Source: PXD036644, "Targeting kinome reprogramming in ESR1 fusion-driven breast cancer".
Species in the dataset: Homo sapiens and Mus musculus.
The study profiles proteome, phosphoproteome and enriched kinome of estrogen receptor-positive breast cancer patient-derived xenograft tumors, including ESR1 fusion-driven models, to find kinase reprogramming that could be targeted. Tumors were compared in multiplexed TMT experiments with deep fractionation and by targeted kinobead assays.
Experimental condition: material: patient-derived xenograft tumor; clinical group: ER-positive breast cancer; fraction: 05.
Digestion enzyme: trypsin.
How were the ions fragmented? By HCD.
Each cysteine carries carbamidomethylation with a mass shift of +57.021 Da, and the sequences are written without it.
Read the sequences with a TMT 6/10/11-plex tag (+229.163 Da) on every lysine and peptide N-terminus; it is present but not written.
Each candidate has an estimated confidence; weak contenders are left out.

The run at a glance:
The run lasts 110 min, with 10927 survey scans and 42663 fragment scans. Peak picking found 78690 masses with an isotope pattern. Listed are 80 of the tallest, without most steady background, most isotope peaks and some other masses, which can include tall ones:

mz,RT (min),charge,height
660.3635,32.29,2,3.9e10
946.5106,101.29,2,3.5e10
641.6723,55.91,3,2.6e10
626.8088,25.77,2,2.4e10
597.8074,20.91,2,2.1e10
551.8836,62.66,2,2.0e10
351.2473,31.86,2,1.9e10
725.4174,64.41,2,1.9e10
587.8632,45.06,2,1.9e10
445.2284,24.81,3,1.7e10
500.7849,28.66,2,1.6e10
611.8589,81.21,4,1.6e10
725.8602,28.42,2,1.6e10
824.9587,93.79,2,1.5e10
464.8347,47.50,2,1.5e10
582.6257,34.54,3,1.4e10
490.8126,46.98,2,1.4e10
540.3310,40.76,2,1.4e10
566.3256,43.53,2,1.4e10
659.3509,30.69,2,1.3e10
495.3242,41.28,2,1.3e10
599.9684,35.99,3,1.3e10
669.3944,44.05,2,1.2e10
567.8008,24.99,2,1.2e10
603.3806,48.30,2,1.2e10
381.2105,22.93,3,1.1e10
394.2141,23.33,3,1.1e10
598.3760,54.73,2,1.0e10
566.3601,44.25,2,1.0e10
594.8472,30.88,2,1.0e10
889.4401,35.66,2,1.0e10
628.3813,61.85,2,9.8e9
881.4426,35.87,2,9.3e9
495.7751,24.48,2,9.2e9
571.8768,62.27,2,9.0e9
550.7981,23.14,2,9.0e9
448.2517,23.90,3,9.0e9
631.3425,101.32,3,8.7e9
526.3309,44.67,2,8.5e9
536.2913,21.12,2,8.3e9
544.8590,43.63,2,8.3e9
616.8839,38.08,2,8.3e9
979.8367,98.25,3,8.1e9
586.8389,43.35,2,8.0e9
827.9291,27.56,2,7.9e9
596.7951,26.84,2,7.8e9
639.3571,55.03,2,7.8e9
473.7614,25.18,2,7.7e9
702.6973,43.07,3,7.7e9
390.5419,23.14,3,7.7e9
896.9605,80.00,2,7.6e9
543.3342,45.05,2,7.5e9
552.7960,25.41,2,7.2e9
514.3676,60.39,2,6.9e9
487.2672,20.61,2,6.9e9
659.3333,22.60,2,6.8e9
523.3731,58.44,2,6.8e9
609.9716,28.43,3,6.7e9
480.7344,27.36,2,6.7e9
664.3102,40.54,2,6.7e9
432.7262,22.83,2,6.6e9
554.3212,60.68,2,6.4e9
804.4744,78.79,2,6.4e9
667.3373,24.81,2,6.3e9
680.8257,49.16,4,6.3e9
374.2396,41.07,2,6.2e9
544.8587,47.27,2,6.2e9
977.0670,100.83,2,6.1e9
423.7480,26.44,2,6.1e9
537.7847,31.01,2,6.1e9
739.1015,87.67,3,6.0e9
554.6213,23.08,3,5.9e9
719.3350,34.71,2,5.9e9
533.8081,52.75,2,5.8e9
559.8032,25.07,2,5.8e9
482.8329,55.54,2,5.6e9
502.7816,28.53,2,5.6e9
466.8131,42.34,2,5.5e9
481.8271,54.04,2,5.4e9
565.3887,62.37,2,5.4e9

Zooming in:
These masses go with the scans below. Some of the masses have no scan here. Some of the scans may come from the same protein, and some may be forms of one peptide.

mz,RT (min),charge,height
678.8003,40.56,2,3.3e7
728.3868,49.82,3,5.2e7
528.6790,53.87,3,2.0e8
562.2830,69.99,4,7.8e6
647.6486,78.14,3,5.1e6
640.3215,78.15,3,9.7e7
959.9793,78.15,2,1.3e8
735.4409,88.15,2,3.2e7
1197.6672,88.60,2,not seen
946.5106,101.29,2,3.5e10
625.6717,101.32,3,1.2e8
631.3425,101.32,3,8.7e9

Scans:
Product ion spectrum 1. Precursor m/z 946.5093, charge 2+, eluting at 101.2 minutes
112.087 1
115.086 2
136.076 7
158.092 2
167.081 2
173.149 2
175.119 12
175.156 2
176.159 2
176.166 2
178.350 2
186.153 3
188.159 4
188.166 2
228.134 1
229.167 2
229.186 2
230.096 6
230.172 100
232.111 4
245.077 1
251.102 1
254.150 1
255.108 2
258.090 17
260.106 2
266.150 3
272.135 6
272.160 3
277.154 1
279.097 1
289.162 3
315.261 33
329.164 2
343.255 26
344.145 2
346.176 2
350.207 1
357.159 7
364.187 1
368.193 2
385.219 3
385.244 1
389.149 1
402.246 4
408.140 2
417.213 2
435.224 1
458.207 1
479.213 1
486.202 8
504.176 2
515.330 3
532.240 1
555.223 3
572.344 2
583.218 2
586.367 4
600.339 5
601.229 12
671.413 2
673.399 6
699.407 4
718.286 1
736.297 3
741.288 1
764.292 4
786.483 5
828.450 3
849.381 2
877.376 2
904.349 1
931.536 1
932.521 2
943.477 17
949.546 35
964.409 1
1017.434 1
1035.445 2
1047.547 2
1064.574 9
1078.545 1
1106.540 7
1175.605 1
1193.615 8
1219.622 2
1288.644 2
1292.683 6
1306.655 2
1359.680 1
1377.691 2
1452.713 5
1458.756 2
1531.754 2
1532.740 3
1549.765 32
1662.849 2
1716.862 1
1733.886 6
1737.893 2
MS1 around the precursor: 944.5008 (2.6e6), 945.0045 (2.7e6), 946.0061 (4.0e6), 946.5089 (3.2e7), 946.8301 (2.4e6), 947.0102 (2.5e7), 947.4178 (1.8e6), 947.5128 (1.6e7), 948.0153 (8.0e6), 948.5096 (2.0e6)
Fragment matches: 175.119 y1+ | 289.162 y2+ | 402.246 y3+ | 515.330 y4+ | 586.367 y5+ | 673.399 y6+ | 786.483 y7+ | 949.546 y8+ | 1064.574 y9+ | 1193.615 y10+ | 1292.683 y11+ | 1452.713 y12+ | 1549.765 y13+ | 343.255 b1+ | 600.339 b3+ | 699.407 b4+ | 828.450 b5+ | 943.477 b6+ | 1106.540 b7+ | 1219.622 b8+ | 1306.655 b9+ | 1377.691 b10+ | 158.092 y1-NH3+ | 272.135 y2-NH3+ | 385.219 y3-NH3+ | 931.536 y8-H2O+ | 932.521 y8-NH3+ | 1047.547 y9-NH3+ | 1175.605 y10-H2O+ | 1531.754 y13-H2O+ | 1532.740 y13-NH3+ | 1288.644 b9-H2O+ | 1359.680 b10-H2O+ | 315.261 a1+ | 572.344 a3+ | 671.413 a4+ | 1078.545 a7+ | 228.134 internal LN | 230.096 internal PC-CO | 232.111 internal CV-CO | 245.077 internal ED | 251.102 internal DY-CO | 254.150 internal LSA-H2O | 258.090 internal PC | 260.106 internal CV | 272.160 internal LSA | 277.154 internal YL | 279.097 internal DY | 344.145 internal VED | 346.176 internal YLS-H2O | 357.159 internal PCV | 364.187 internal YLS | 385.244 internal LSAI | 389.149 internal CVE | 408.140 internal EDY | 435.224 internal YLSA | 479.213 internal DYLS | 486.202 internal PCVE | 504.176 internal CVED | 601.229 internal PCVED | 764.292 internal PCVEDY | 112.087 imm R-NH3 | 136.076 imm Y | 230.172 cleaved tag
Top candidate: LPCVEDYLSAILNR
ID confidence: near certain

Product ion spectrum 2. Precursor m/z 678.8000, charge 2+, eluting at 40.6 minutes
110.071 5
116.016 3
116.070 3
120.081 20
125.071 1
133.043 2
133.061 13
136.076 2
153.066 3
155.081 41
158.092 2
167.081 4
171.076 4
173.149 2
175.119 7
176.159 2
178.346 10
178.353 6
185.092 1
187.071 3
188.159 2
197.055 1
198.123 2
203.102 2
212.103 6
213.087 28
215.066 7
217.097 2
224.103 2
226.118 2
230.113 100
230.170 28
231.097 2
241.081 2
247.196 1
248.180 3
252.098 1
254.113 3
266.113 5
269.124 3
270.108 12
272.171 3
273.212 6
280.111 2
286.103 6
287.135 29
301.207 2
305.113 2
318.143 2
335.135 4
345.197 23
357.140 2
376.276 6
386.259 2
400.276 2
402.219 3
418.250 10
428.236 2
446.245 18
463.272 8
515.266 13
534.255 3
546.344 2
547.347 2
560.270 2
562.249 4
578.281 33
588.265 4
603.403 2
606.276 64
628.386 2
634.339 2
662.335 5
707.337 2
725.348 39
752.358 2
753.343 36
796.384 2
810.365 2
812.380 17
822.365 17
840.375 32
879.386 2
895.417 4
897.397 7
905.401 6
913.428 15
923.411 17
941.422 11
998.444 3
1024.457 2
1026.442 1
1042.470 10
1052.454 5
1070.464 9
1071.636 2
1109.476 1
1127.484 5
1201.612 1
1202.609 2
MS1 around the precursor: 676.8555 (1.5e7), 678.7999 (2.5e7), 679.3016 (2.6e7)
Fragment matches: 133.061 y1+ | 230.113 y2+ | 287.135 y3+ | 345.197 b1+ | 446.245 b2+ | 606.276 b3+ | 753.343 b4+ | 840.375 b5+ | 941.422 b6+ | 1070.464 b7+ | 1127.484 b8+ | 212.103 y2-H2O+ | 213.087 y2-NH3+ | 269.124 y3-H2O+ | 270.108 y3-NH3+ | 428.236 b2-H2O+ | 588.265 b3-H2O+ | 822.365 b5-H2O+ | 923.411 b6-H2O+ | 1052.454 b7-H2O+ | 1109.476 b8-H2O+ | 418.250 a2+ | 578.281 a3+ | 725.348 a4+ | 812.380 a5+ | 913.428 a6+ | 1042.470 a7+ | 155.081 internal GP | 187.071 internal EG | 203.102 internal TE-CO | 231.097 internal TE | 120.081 imm F | 133.043 imm C(cam) | 230.170 cleaved tag
Top candidate: DTCFSTEGPN
ID confidence: near certain

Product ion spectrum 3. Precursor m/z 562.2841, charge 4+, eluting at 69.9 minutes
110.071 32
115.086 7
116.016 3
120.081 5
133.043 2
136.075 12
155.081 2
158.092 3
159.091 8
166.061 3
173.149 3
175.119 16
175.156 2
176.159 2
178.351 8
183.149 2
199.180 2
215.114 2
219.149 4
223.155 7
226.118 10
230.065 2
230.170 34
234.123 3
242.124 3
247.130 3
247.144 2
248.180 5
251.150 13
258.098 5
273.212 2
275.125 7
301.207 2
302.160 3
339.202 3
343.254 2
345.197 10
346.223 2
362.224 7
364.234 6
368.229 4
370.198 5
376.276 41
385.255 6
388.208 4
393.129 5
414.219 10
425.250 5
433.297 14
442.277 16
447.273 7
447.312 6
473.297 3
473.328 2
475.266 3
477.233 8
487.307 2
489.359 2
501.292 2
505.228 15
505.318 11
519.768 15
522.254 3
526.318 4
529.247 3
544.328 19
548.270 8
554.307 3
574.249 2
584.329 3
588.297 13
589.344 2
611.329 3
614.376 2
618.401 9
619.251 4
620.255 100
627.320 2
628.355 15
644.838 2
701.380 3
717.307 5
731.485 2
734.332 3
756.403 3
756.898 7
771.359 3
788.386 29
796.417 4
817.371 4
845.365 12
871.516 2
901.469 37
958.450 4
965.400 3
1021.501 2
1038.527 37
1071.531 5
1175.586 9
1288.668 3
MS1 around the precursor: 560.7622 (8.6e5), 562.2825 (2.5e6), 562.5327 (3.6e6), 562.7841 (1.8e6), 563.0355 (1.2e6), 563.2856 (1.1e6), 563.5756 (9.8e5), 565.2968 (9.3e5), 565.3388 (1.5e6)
Fragment matches: 175.119 y1+ | 385.255 y3+ | 442.277 y4+ | 628.355 y5+ | 788.386 y6+ | 901.469 y7+ | 1038.527 y8+ | 519.768 y8++ | 1175.586 y9+ | 588.297 y9++ | 1288.668 y10+ | 644.838 y10++ | 701.380 y11++ | 345.197 b1+ | 505.228 b2+ | 620.255 b3+ | 717.307 b4+ | 845.365 b5+ | 958.450 b6+ | 1071.531 b7+ | 158.092 y1-NH3+ | 368.229 y3-NH3+ | 425.250 y4-NH3+ | 611.329 y5-NH3+ | 771.359 y6-NH3+ | 1021.501 y8-NH3+ | 756.898 y12-NH3++ | 477.233 a2+ | 817.371 a5+ | 155.081 internal GP | 223.155 internal LH-CO | 226.118 internal PQ | 247.130 internal HH-CO | 251.150 internal LH | 275.125 internal HH | 339.202 internal PQL | 364.234 internal LLH | 388.208 internal LHH | 501.292 internal LLHH | 589.344 internal PQLLH | 110.071 imm H | 133.043 imm C(cam) | 159.091 imm W | 230.170 cleaved tag
Top candidate: DCDPQLLHHLCWGPLR
ID confidence: near certain

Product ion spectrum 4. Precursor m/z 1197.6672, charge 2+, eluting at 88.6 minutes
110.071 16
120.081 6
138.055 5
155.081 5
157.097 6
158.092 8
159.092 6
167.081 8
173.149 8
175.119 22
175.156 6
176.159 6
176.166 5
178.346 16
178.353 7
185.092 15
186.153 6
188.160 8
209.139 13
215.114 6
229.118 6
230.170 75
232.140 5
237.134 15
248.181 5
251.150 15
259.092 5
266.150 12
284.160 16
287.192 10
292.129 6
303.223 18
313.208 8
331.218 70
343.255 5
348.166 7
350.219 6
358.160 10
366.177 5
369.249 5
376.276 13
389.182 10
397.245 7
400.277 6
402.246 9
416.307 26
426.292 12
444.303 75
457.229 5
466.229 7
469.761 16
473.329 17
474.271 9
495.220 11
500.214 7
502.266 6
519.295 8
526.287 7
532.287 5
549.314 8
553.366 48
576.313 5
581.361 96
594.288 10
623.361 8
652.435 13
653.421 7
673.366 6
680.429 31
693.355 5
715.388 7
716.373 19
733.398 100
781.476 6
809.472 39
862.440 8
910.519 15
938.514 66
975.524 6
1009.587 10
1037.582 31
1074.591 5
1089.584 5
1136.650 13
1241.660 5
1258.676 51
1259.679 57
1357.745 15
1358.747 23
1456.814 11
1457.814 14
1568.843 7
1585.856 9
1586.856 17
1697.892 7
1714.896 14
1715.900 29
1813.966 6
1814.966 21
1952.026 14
Fragment matches: 175.119 y1+ | 232.140 y2+ | 402.246 y4+ | 549.314 y5+ | 733.398 y7+ | 862.440 y8+ | 975.524 y9+ | 1074.591 y10+ | 1258.676 y12+ | 1357.745 y13+ | 1456.814 y14+ | 1585.856 y15+ | 1714.896 y16+ | 1813.966 y17+ | 331.218 b1+ | 444.303 b2+ | 581.361 b3+ | 680.429 b4+ | 809.472 b5+ | 938.514 b6+ | 1037.582 b7+ | 1136.650 b8+ | 158.092 y1-NH3+ | 215.114 y2-NH3+ | 532.287 y5-NH3+ | 715.388 y7-H2O+ | 716.373 y7-NH3+ | 1241.660 y12-NH3+ | 1568.843 y15-NH3+ | 426.292 b2-H2O+ | 303.223 a1+ | 416.307 a2+ | 553.366 a3+ | 652.435 a4+ | 781.476 a5+ | 910.519 a6+ | 1009.587 a7+ | 157.097 internal PS-CO | 167.081 internal PS-H2O | 185.092 internal PS | 209.139 internal HV-CO | 229.118 internal VE | 237.134 internal HV | 251.150 internal LH | 259.092 internal EE | 266.150 internal VPS-H2O | 284.160 internal VPS | 292.129 internal SFG | 348.166 internal HVE-H2O | 350.219 internal LHV | 358.160 internal VEE | 366.177 internal HVE | 389.182 internal PSFG | 397.245 internal PSVI | 457.229 internal VEEV | 495.220 internal HVEE | 502.266 internal PSFGL | 526.287 internal PSVIE | 110.071 imm H | 120.081 imm F | 230.170 cleaved tag | 1259.679 y12+ isotope | 1358.747 y13+ isotope | 1457.814 y14+ isotope | 1586.856 y15+ isotope
Top candidate: TLHVEEVVPSVIEPSFGLGR
ID confidence: near certain

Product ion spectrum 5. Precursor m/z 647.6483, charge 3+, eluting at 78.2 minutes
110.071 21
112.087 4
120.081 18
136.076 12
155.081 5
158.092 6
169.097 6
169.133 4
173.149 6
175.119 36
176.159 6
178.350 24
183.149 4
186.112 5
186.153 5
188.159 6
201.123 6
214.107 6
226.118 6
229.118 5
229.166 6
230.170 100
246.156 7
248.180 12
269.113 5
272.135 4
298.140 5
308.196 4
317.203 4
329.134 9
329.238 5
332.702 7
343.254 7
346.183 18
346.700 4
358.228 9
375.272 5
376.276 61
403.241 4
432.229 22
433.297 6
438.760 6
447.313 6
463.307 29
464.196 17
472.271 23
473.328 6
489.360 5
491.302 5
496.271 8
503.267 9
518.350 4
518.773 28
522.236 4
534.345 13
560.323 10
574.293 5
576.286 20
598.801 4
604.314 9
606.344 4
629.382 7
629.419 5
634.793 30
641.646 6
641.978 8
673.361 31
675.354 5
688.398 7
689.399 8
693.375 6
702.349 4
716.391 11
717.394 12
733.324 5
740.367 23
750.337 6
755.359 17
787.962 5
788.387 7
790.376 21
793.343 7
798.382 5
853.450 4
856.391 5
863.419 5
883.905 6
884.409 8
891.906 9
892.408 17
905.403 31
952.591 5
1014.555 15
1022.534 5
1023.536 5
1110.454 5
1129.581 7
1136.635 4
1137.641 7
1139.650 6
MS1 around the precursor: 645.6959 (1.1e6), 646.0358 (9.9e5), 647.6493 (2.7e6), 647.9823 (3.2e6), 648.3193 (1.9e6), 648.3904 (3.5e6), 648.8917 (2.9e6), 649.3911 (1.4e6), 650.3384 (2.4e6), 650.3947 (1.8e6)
Fragment matches: 175.119 y1+ | 346.183 y3+ | 574.293 y5+ | 673.361 y6+ | 788.387 y7+ | 1014.555 y9+ | 576.286 y10++ | 755.359 y14++ | 317.203 b1+ | 432.229 b2+ | 503.267 b3+ | 604.314 b4+ | 675.354 b5+ | 790.376 b6+ | 158.092 y1-NH3+ | 272.135 y2-NH3+ | 641.646 prec-H2O+++ | 641.978 prec-NH3+++ | 112.087 imm R-NH3 | 230.170 cleaved tag
Top candidate: SDATADDLIDVVEGNR, carrying a sodium ion in place of a proton (+21.982 Da) at an undetermined site
ID confidence: very likely

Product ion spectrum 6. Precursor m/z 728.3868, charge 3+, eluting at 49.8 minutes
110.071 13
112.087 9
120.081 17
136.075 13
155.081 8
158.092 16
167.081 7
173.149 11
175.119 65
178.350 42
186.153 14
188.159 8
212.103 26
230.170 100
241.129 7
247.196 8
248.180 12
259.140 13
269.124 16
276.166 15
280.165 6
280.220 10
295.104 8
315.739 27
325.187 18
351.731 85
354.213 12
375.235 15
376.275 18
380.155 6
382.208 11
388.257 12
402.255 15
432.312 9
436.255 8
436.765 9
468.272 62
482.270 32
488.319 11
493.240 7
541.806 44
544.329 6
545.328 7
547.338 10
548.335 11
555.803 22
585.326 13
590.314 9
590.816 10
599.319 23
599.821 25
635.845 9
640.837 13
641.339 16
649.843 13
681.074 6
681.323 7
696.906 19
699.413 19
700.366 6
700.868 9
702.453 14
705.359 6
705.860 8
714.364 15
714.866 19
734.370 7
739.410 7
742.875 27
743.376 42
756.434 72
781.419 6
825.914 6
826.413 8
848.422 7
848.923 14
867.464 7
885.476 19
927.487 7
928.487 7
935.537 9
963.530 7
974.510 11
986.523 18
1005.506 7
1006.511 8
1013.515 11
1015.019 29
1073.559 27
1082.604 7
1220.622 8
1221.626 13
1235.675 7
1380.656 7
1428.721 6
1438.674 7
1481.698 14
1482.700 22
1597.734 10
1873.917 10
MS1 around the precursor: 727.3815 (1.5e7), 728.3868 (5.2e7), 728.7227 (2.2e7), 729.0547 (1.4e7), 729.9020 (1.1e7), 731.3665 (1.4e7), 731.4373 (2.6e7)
Fragment matches: 175.119 y1+ | 276.166 y2+ | 375.235 y3+ | 488.319 y4+ | 699.413 y6+ | 756.434 y7+ | 885.476 y8+ | 986.523 y9+ | 1073.559 y10+ | 1220.622 y11+ | 1380.656 y12+ | 1481.698 y13+ | 702.453 b2+ | 351.731 b2++ | 402.255 b3++ | 963.530 b4+ | 482.270 b4++ | 555.803 b5++ | 599.319 b6++ | 649.843 b7++ | 714.364 b8++ | 742.875 b9++ | 848.422 b11++ | 158.092 y1-NH3+ | 259.140 y2-NH3+ | 739.410 y7-NH3+ | 867.464 y8-H2O+ | 590.314 b6-H2O++ | 640.837 b7-H2O++ | 705.359 b8-H2O++ | 935.537 a4+ | 155.081 internal GP | 212.103 internal PN | 269.124 internal GPN | 325.187 internal PNL | 382.208 internal GPNL | 112.087 imm R-NH3 | 120.081 imm F | 230.170 cleaved tag | 590.816 b6-H2O++ isotope | 599.821 b6++ isotope | 641.339 b7-H2O++ isotope | 705.860 b8-H2O++ isotope | 714.866 b8++ isotope | 743.376 b9++ isotope | 848.923 b11++ isotope | 1482.700 y13+ isotope
Top candidate: KDTCFSTEGPNLVTR
ID confidence: near certain

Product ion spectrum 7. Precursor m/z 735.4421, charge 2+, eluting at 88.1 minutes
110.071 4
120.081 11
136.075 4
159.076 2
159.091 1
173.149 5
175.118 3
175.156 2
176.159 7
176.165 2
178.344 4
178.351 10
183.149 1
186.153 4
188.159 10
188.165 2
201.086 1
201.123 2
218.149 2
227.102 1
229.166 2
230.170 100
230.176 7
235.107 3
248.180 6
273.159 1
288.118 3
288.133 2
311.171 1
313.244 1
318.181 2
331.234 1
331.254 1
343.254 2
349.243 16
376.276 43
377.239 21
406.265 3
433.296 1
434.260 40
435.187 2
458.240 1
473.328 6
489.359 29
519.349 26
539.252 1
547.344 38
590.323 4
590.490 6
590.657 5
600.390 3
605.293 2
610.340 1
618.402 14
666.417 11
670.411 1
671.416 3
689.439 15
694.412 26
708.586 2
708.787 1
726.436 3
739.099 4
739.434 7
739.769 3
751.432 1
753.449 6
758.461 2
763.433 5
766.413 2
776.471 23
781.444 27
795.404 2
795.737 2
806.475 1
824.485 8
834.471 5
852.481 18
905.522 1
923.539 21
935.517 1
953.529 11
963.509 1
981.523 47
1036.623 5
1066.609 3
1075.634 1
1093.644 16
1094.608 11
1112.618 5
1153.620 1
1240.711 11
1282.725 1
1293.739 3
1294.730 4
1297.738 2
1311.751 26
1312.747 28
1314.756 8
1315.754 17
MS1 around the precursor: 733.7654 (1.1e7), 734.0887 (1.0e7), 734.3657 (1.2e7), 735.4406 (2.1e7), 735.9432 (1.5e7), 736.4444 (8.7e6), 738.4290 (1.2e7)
Fragment matches: 376.276 y1+ | 489.359 y2+ | 618.402 y3+ | 689.439 y4+ | 776.471 y5+ | 923.539 y6+ | 1036.623 y7+ | 1093.644 y8+ | 377.239 b1+ | 434.260 b2+ | 547.344 b3+ | 694.412 b4+ | 781.444 b5+ | 852.481 b6+ | 981.523 b7+ | 1094.608 b8+ | 600.390 y3-H2O+ | 758.461 y5-H2O+ | 905.522 y6-H2O+ | 1075.634 y8-H2O+ | 763.433 b5-H2O+ | 834.471 b6-H2O+ | 963.509 b7-H2O+ | 349.243 a1+ | 406.265 a2+ | 519.349 a3+ | 666.417 a4+ | 753.449 a5+ | 824.485 a6+ | 953.529 a7+ | 1066.609 a8+ | 726.436 prec-H2O++ | 159.076 internal SA | 201.086 internal AE | 235.107 internal FS | 288.118 internal SAE | 318.181 internal GLF | 435.187 internal FSAE | 120.081 imm F | 230.170 cleaved tag
Top candidate: FGLFSAEIK
ID confidence: near certain

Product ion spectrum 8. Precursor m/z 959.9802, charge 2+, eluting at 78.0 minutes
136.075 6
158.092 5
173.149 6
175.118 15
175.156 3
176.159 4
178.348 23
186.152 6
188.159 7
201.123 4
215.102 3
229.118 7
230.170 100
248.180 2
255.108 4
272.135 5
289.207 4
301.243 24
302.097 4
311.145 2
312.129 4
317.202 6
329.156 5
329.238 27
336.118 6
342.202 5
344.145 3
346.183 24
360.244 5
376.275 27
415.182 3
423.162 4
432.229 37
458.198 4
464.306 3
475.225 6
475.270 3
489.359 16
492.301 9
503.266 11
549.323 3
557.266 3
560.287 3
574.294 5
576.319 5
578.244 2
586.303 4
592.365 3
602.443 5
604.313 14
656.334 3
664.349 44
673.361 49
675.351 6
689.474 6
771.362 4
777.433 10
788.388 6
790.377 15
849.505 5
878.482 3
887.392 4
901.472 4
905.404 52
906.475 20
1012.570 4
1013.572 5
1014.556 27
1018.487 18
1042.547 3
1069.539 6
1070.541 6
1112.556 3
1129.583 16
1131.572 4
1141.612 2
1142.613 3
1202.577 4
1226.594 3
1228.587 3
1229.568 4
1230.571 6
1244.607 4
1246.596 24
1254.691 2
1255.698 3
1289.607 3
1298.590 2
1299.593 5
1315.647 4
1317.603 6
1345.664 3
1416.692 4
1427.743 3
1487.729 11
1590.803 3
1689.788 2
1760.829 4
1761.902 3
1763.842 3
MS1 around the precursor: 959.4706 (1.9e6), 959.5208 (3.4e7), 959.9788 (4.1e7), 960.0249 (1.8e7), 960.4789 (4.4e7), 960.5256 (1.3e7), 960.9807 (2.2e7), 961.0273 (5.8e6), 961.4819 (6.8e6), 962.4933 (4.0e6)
Compared with scan 5, the neutral mass is about 21.98 Da lighter. The peaks in common include scan 5's b5+, b6+, y1+, y3+, y5+, y6+, y7+ and y9+.
Fragment matches: 175.118 y1+ | 346.183 y3+ | 475.225 y4+ | 574.294 y5+ | 673.361 y6+ | 788.388 y7+ | 901.472 y8+ | 1014.556 y9+ | 1129.583 y10+ | 1244.607 y11+ | 1315.647 y12+ | 1416.692 y13+ | 1487.729 y14+ | 317.202 b1+ | 432.229 b2+ | 503.266 b3+ | 604.313 b4+ | 675.351 b5+ | 790.377 b6+ | 905.404 b7+ | 1018.487 b8+ | 1131.572 b9+ | 1246.596 b10+ | 1345.664 b11+ | 158.092 y1-NH3+ | 272.135 y2-NH3+ | 329.156 y3-NH3+ | 458.198 y4-NH3+ | 557.266 y5-NH3+ | 656.334 y6-NH3+ | 771.362 y7-NH3+ | 1112.556 y10-NH3+ | 1226.594 y11-H2O+ | 586.303 b4-H2O+ | 887.392 b7-H2O+ | 1228.587 b10-H2O+ | 289.207 a1+ | 475.270 a3+ | 576.319 a4+ | 201.123 internal DL-CO | 215.102 internal DV | 229.118 internal DL | 302.097 internal ADD | 342.202 internal DLI | 344.145 internal DDL | 415.182 internal ADDL | 230.170 cleaved tag
Top candidate: SDATADDLIDVVEGNR
ID confidence: near certain
Further peaks fit a co-eluting peptide: VYGDIEYCSIIK, 2+, precursor 959.52. Ions: 376.275 y1+ | 489.359 y2+ | 492.301 b2+ | 549.323 b3+ | 602.443 y3+ | 664.349 b4+ | 689.474 y4+ | 777.433 b5+ | 849.505 y5+ | 906.475 b6+ | 1012.570 y6+ | 1069.539 b7+ | 1141.612 y7+ | 1229.568 b8+ | 1254.691 y8+

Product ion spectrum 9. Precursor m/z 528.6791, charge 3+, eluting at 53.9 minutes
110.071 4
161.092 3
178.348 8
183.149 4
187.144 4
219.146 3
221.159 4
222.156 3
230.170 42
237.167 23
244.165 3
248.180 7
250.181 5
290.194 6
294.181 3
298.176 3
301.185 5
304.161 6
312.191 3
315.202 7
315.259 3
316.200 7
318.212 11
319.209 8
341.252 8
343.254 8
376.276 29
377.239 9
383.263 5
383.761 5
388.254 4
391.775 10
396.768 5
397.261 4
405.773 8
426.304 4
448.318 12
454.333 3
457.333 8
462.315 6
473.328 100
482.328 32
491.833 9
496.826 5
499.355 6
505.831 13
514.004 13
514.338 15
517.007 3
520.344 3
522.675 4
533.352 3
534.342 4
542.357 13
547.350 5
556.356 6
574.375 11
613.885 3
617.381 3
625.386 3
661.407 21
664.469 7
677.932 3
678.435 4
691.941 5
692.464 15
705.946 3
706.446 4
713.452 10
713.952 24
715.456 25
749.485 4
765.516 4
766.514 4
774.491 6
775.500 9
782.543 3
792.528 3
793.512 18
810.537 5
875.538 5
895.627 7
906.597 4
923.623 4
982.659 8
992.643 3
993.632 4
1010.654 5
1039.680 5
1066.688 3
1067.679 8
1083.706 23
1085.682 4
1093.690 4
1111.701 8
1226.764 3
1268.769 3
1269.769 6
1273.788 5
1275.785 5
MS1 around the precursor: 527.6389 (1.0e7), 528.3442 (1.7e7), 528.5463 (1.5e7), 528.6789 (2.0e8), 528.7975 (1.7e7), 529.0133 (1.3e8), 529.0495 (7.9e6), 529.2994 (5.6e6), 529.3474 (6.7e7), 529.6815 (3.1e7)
Fragment matches: 376.276 y1+ | 473.328 y2+ | 237.167 y2++ | 574.375 y3+ | 661.407 y4+ | 774.491 y5+ | 875.538 y6+ | 1085.682 y8+ | 343.254 b1+ | 499.355 b2+ | 250.181 b2++ | 810.537 b5+ | 405.773 b5++ | 923.623 b6+ | 462.315 b6++ | 1010.654 b7+ | 505.831 b7++ | 1111.701 b8+ | 556.356 b8++ | 482.328 b2-NH3+ | 290.194 b3-NH3++ | 692.464 b4-NH3+ | 792.528 b5-H2O+ | 793.512 b5-NH3+ | 396.768 b5-H2O++ | 397.261 b5-NH3++ | 906.597 b6-NH3+ | 992.643 b7-H2O+ | 993.632 b7-NH3+ | 496.826 b7-H2O++ | 1093.690 b8-H2O+ | 547.350 b8-H2O++ | 315.259 a1+ | 782.543 a5+ | 895.627 a6+ | 982.659 a7+ | 1083.706 a8+ | 522.675 prec-H2O+++ | 294.181 internal PLT-H2O | 312.191 internal PLT | 230.170 cleaved tag
Top candidate: LRPLTLSTPK
ID confidence: very likely

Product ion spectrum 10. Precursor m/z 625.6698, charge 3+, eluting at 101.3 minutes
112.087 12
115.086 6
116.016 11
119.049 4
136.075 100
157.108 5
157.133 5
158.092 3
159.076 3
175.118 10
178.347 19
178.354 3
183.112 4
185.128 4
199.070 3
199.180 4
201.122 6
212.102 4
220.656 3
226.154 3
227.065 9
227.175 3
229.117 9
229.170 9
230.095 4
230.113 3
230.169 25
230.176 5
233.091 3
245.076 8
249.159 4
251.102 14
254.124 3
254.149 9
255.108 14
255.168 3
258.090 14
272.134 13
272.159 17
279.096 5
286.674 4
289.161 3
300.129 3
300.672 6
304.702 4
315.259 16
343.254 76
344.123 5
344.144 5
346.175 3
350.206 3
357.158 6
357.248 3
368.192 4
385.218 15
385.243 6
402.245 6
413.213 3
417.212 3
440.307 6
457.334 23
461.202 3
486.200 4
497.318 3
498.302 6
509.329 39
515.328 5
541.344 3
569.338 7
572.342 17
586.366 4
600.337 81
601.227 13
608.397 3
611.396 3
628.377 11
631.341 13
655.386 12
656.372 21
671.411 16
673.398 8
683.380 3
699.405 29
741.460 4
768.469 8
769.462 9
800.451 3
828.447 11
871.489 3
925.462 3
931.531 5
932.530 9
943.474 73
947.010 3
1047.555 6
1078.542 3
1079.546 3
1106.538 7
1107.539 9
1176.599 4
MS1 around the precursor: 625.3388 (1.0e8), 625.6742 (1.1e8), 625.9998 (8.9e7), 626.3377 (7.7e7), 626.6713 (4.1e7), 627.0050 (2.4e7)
Fragment matches: nothing assigned
Top candidate: no confident match

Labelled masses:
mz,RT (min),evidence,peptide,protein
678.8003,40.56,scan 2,DTCFSTEGPN,Alb
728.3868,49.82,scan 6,KDTCFSTEGPNLVTR,Alb
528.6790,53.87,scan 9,LRPLTLSTPK,-
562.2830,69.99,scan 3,DCDPQLLHHLCWGPLR,PI4KA
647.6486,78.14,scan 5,"SDATADDLIDVVEGNR, carrying a sodium ion in place of a proton (+21.982 Da) at an undetermined site",DRG1
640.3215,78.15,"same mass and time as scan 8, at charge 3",SDATADDLIDVVEGNR,DRG1
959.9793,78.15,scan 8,SDATADDLIDVVEGNR,DRG1
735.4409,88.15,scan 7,FGLFSAEIK,PI4KA (or a close relative)
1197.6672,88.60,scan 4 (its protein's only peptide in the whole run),TLHVEEVVPSVIEPSFGLGR,Gars1 (rests on one peptide)
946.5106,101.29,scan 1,LPCVEDYLSAILNR,Alb
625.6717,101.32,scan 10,unknown,-
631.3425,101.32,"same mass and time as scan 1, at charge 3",LPCVEDYLSAILNR,Alb

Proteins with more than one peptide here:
- Scans 1, 2 and 6: 3 peptides of Albumin (Alb, P07724, Mus musculus). These scans cover residues 470-483 and 588-602 of its 608 residues.
- Scans 3 and 7: 2 peptides of Phosphatidylinositol 4-kinase alpha (PI4KA, P42356). These scans cover residues 1205-1220 and 1264-1272 of its 2102 residues. 1 of the peptides could also come from a close relative.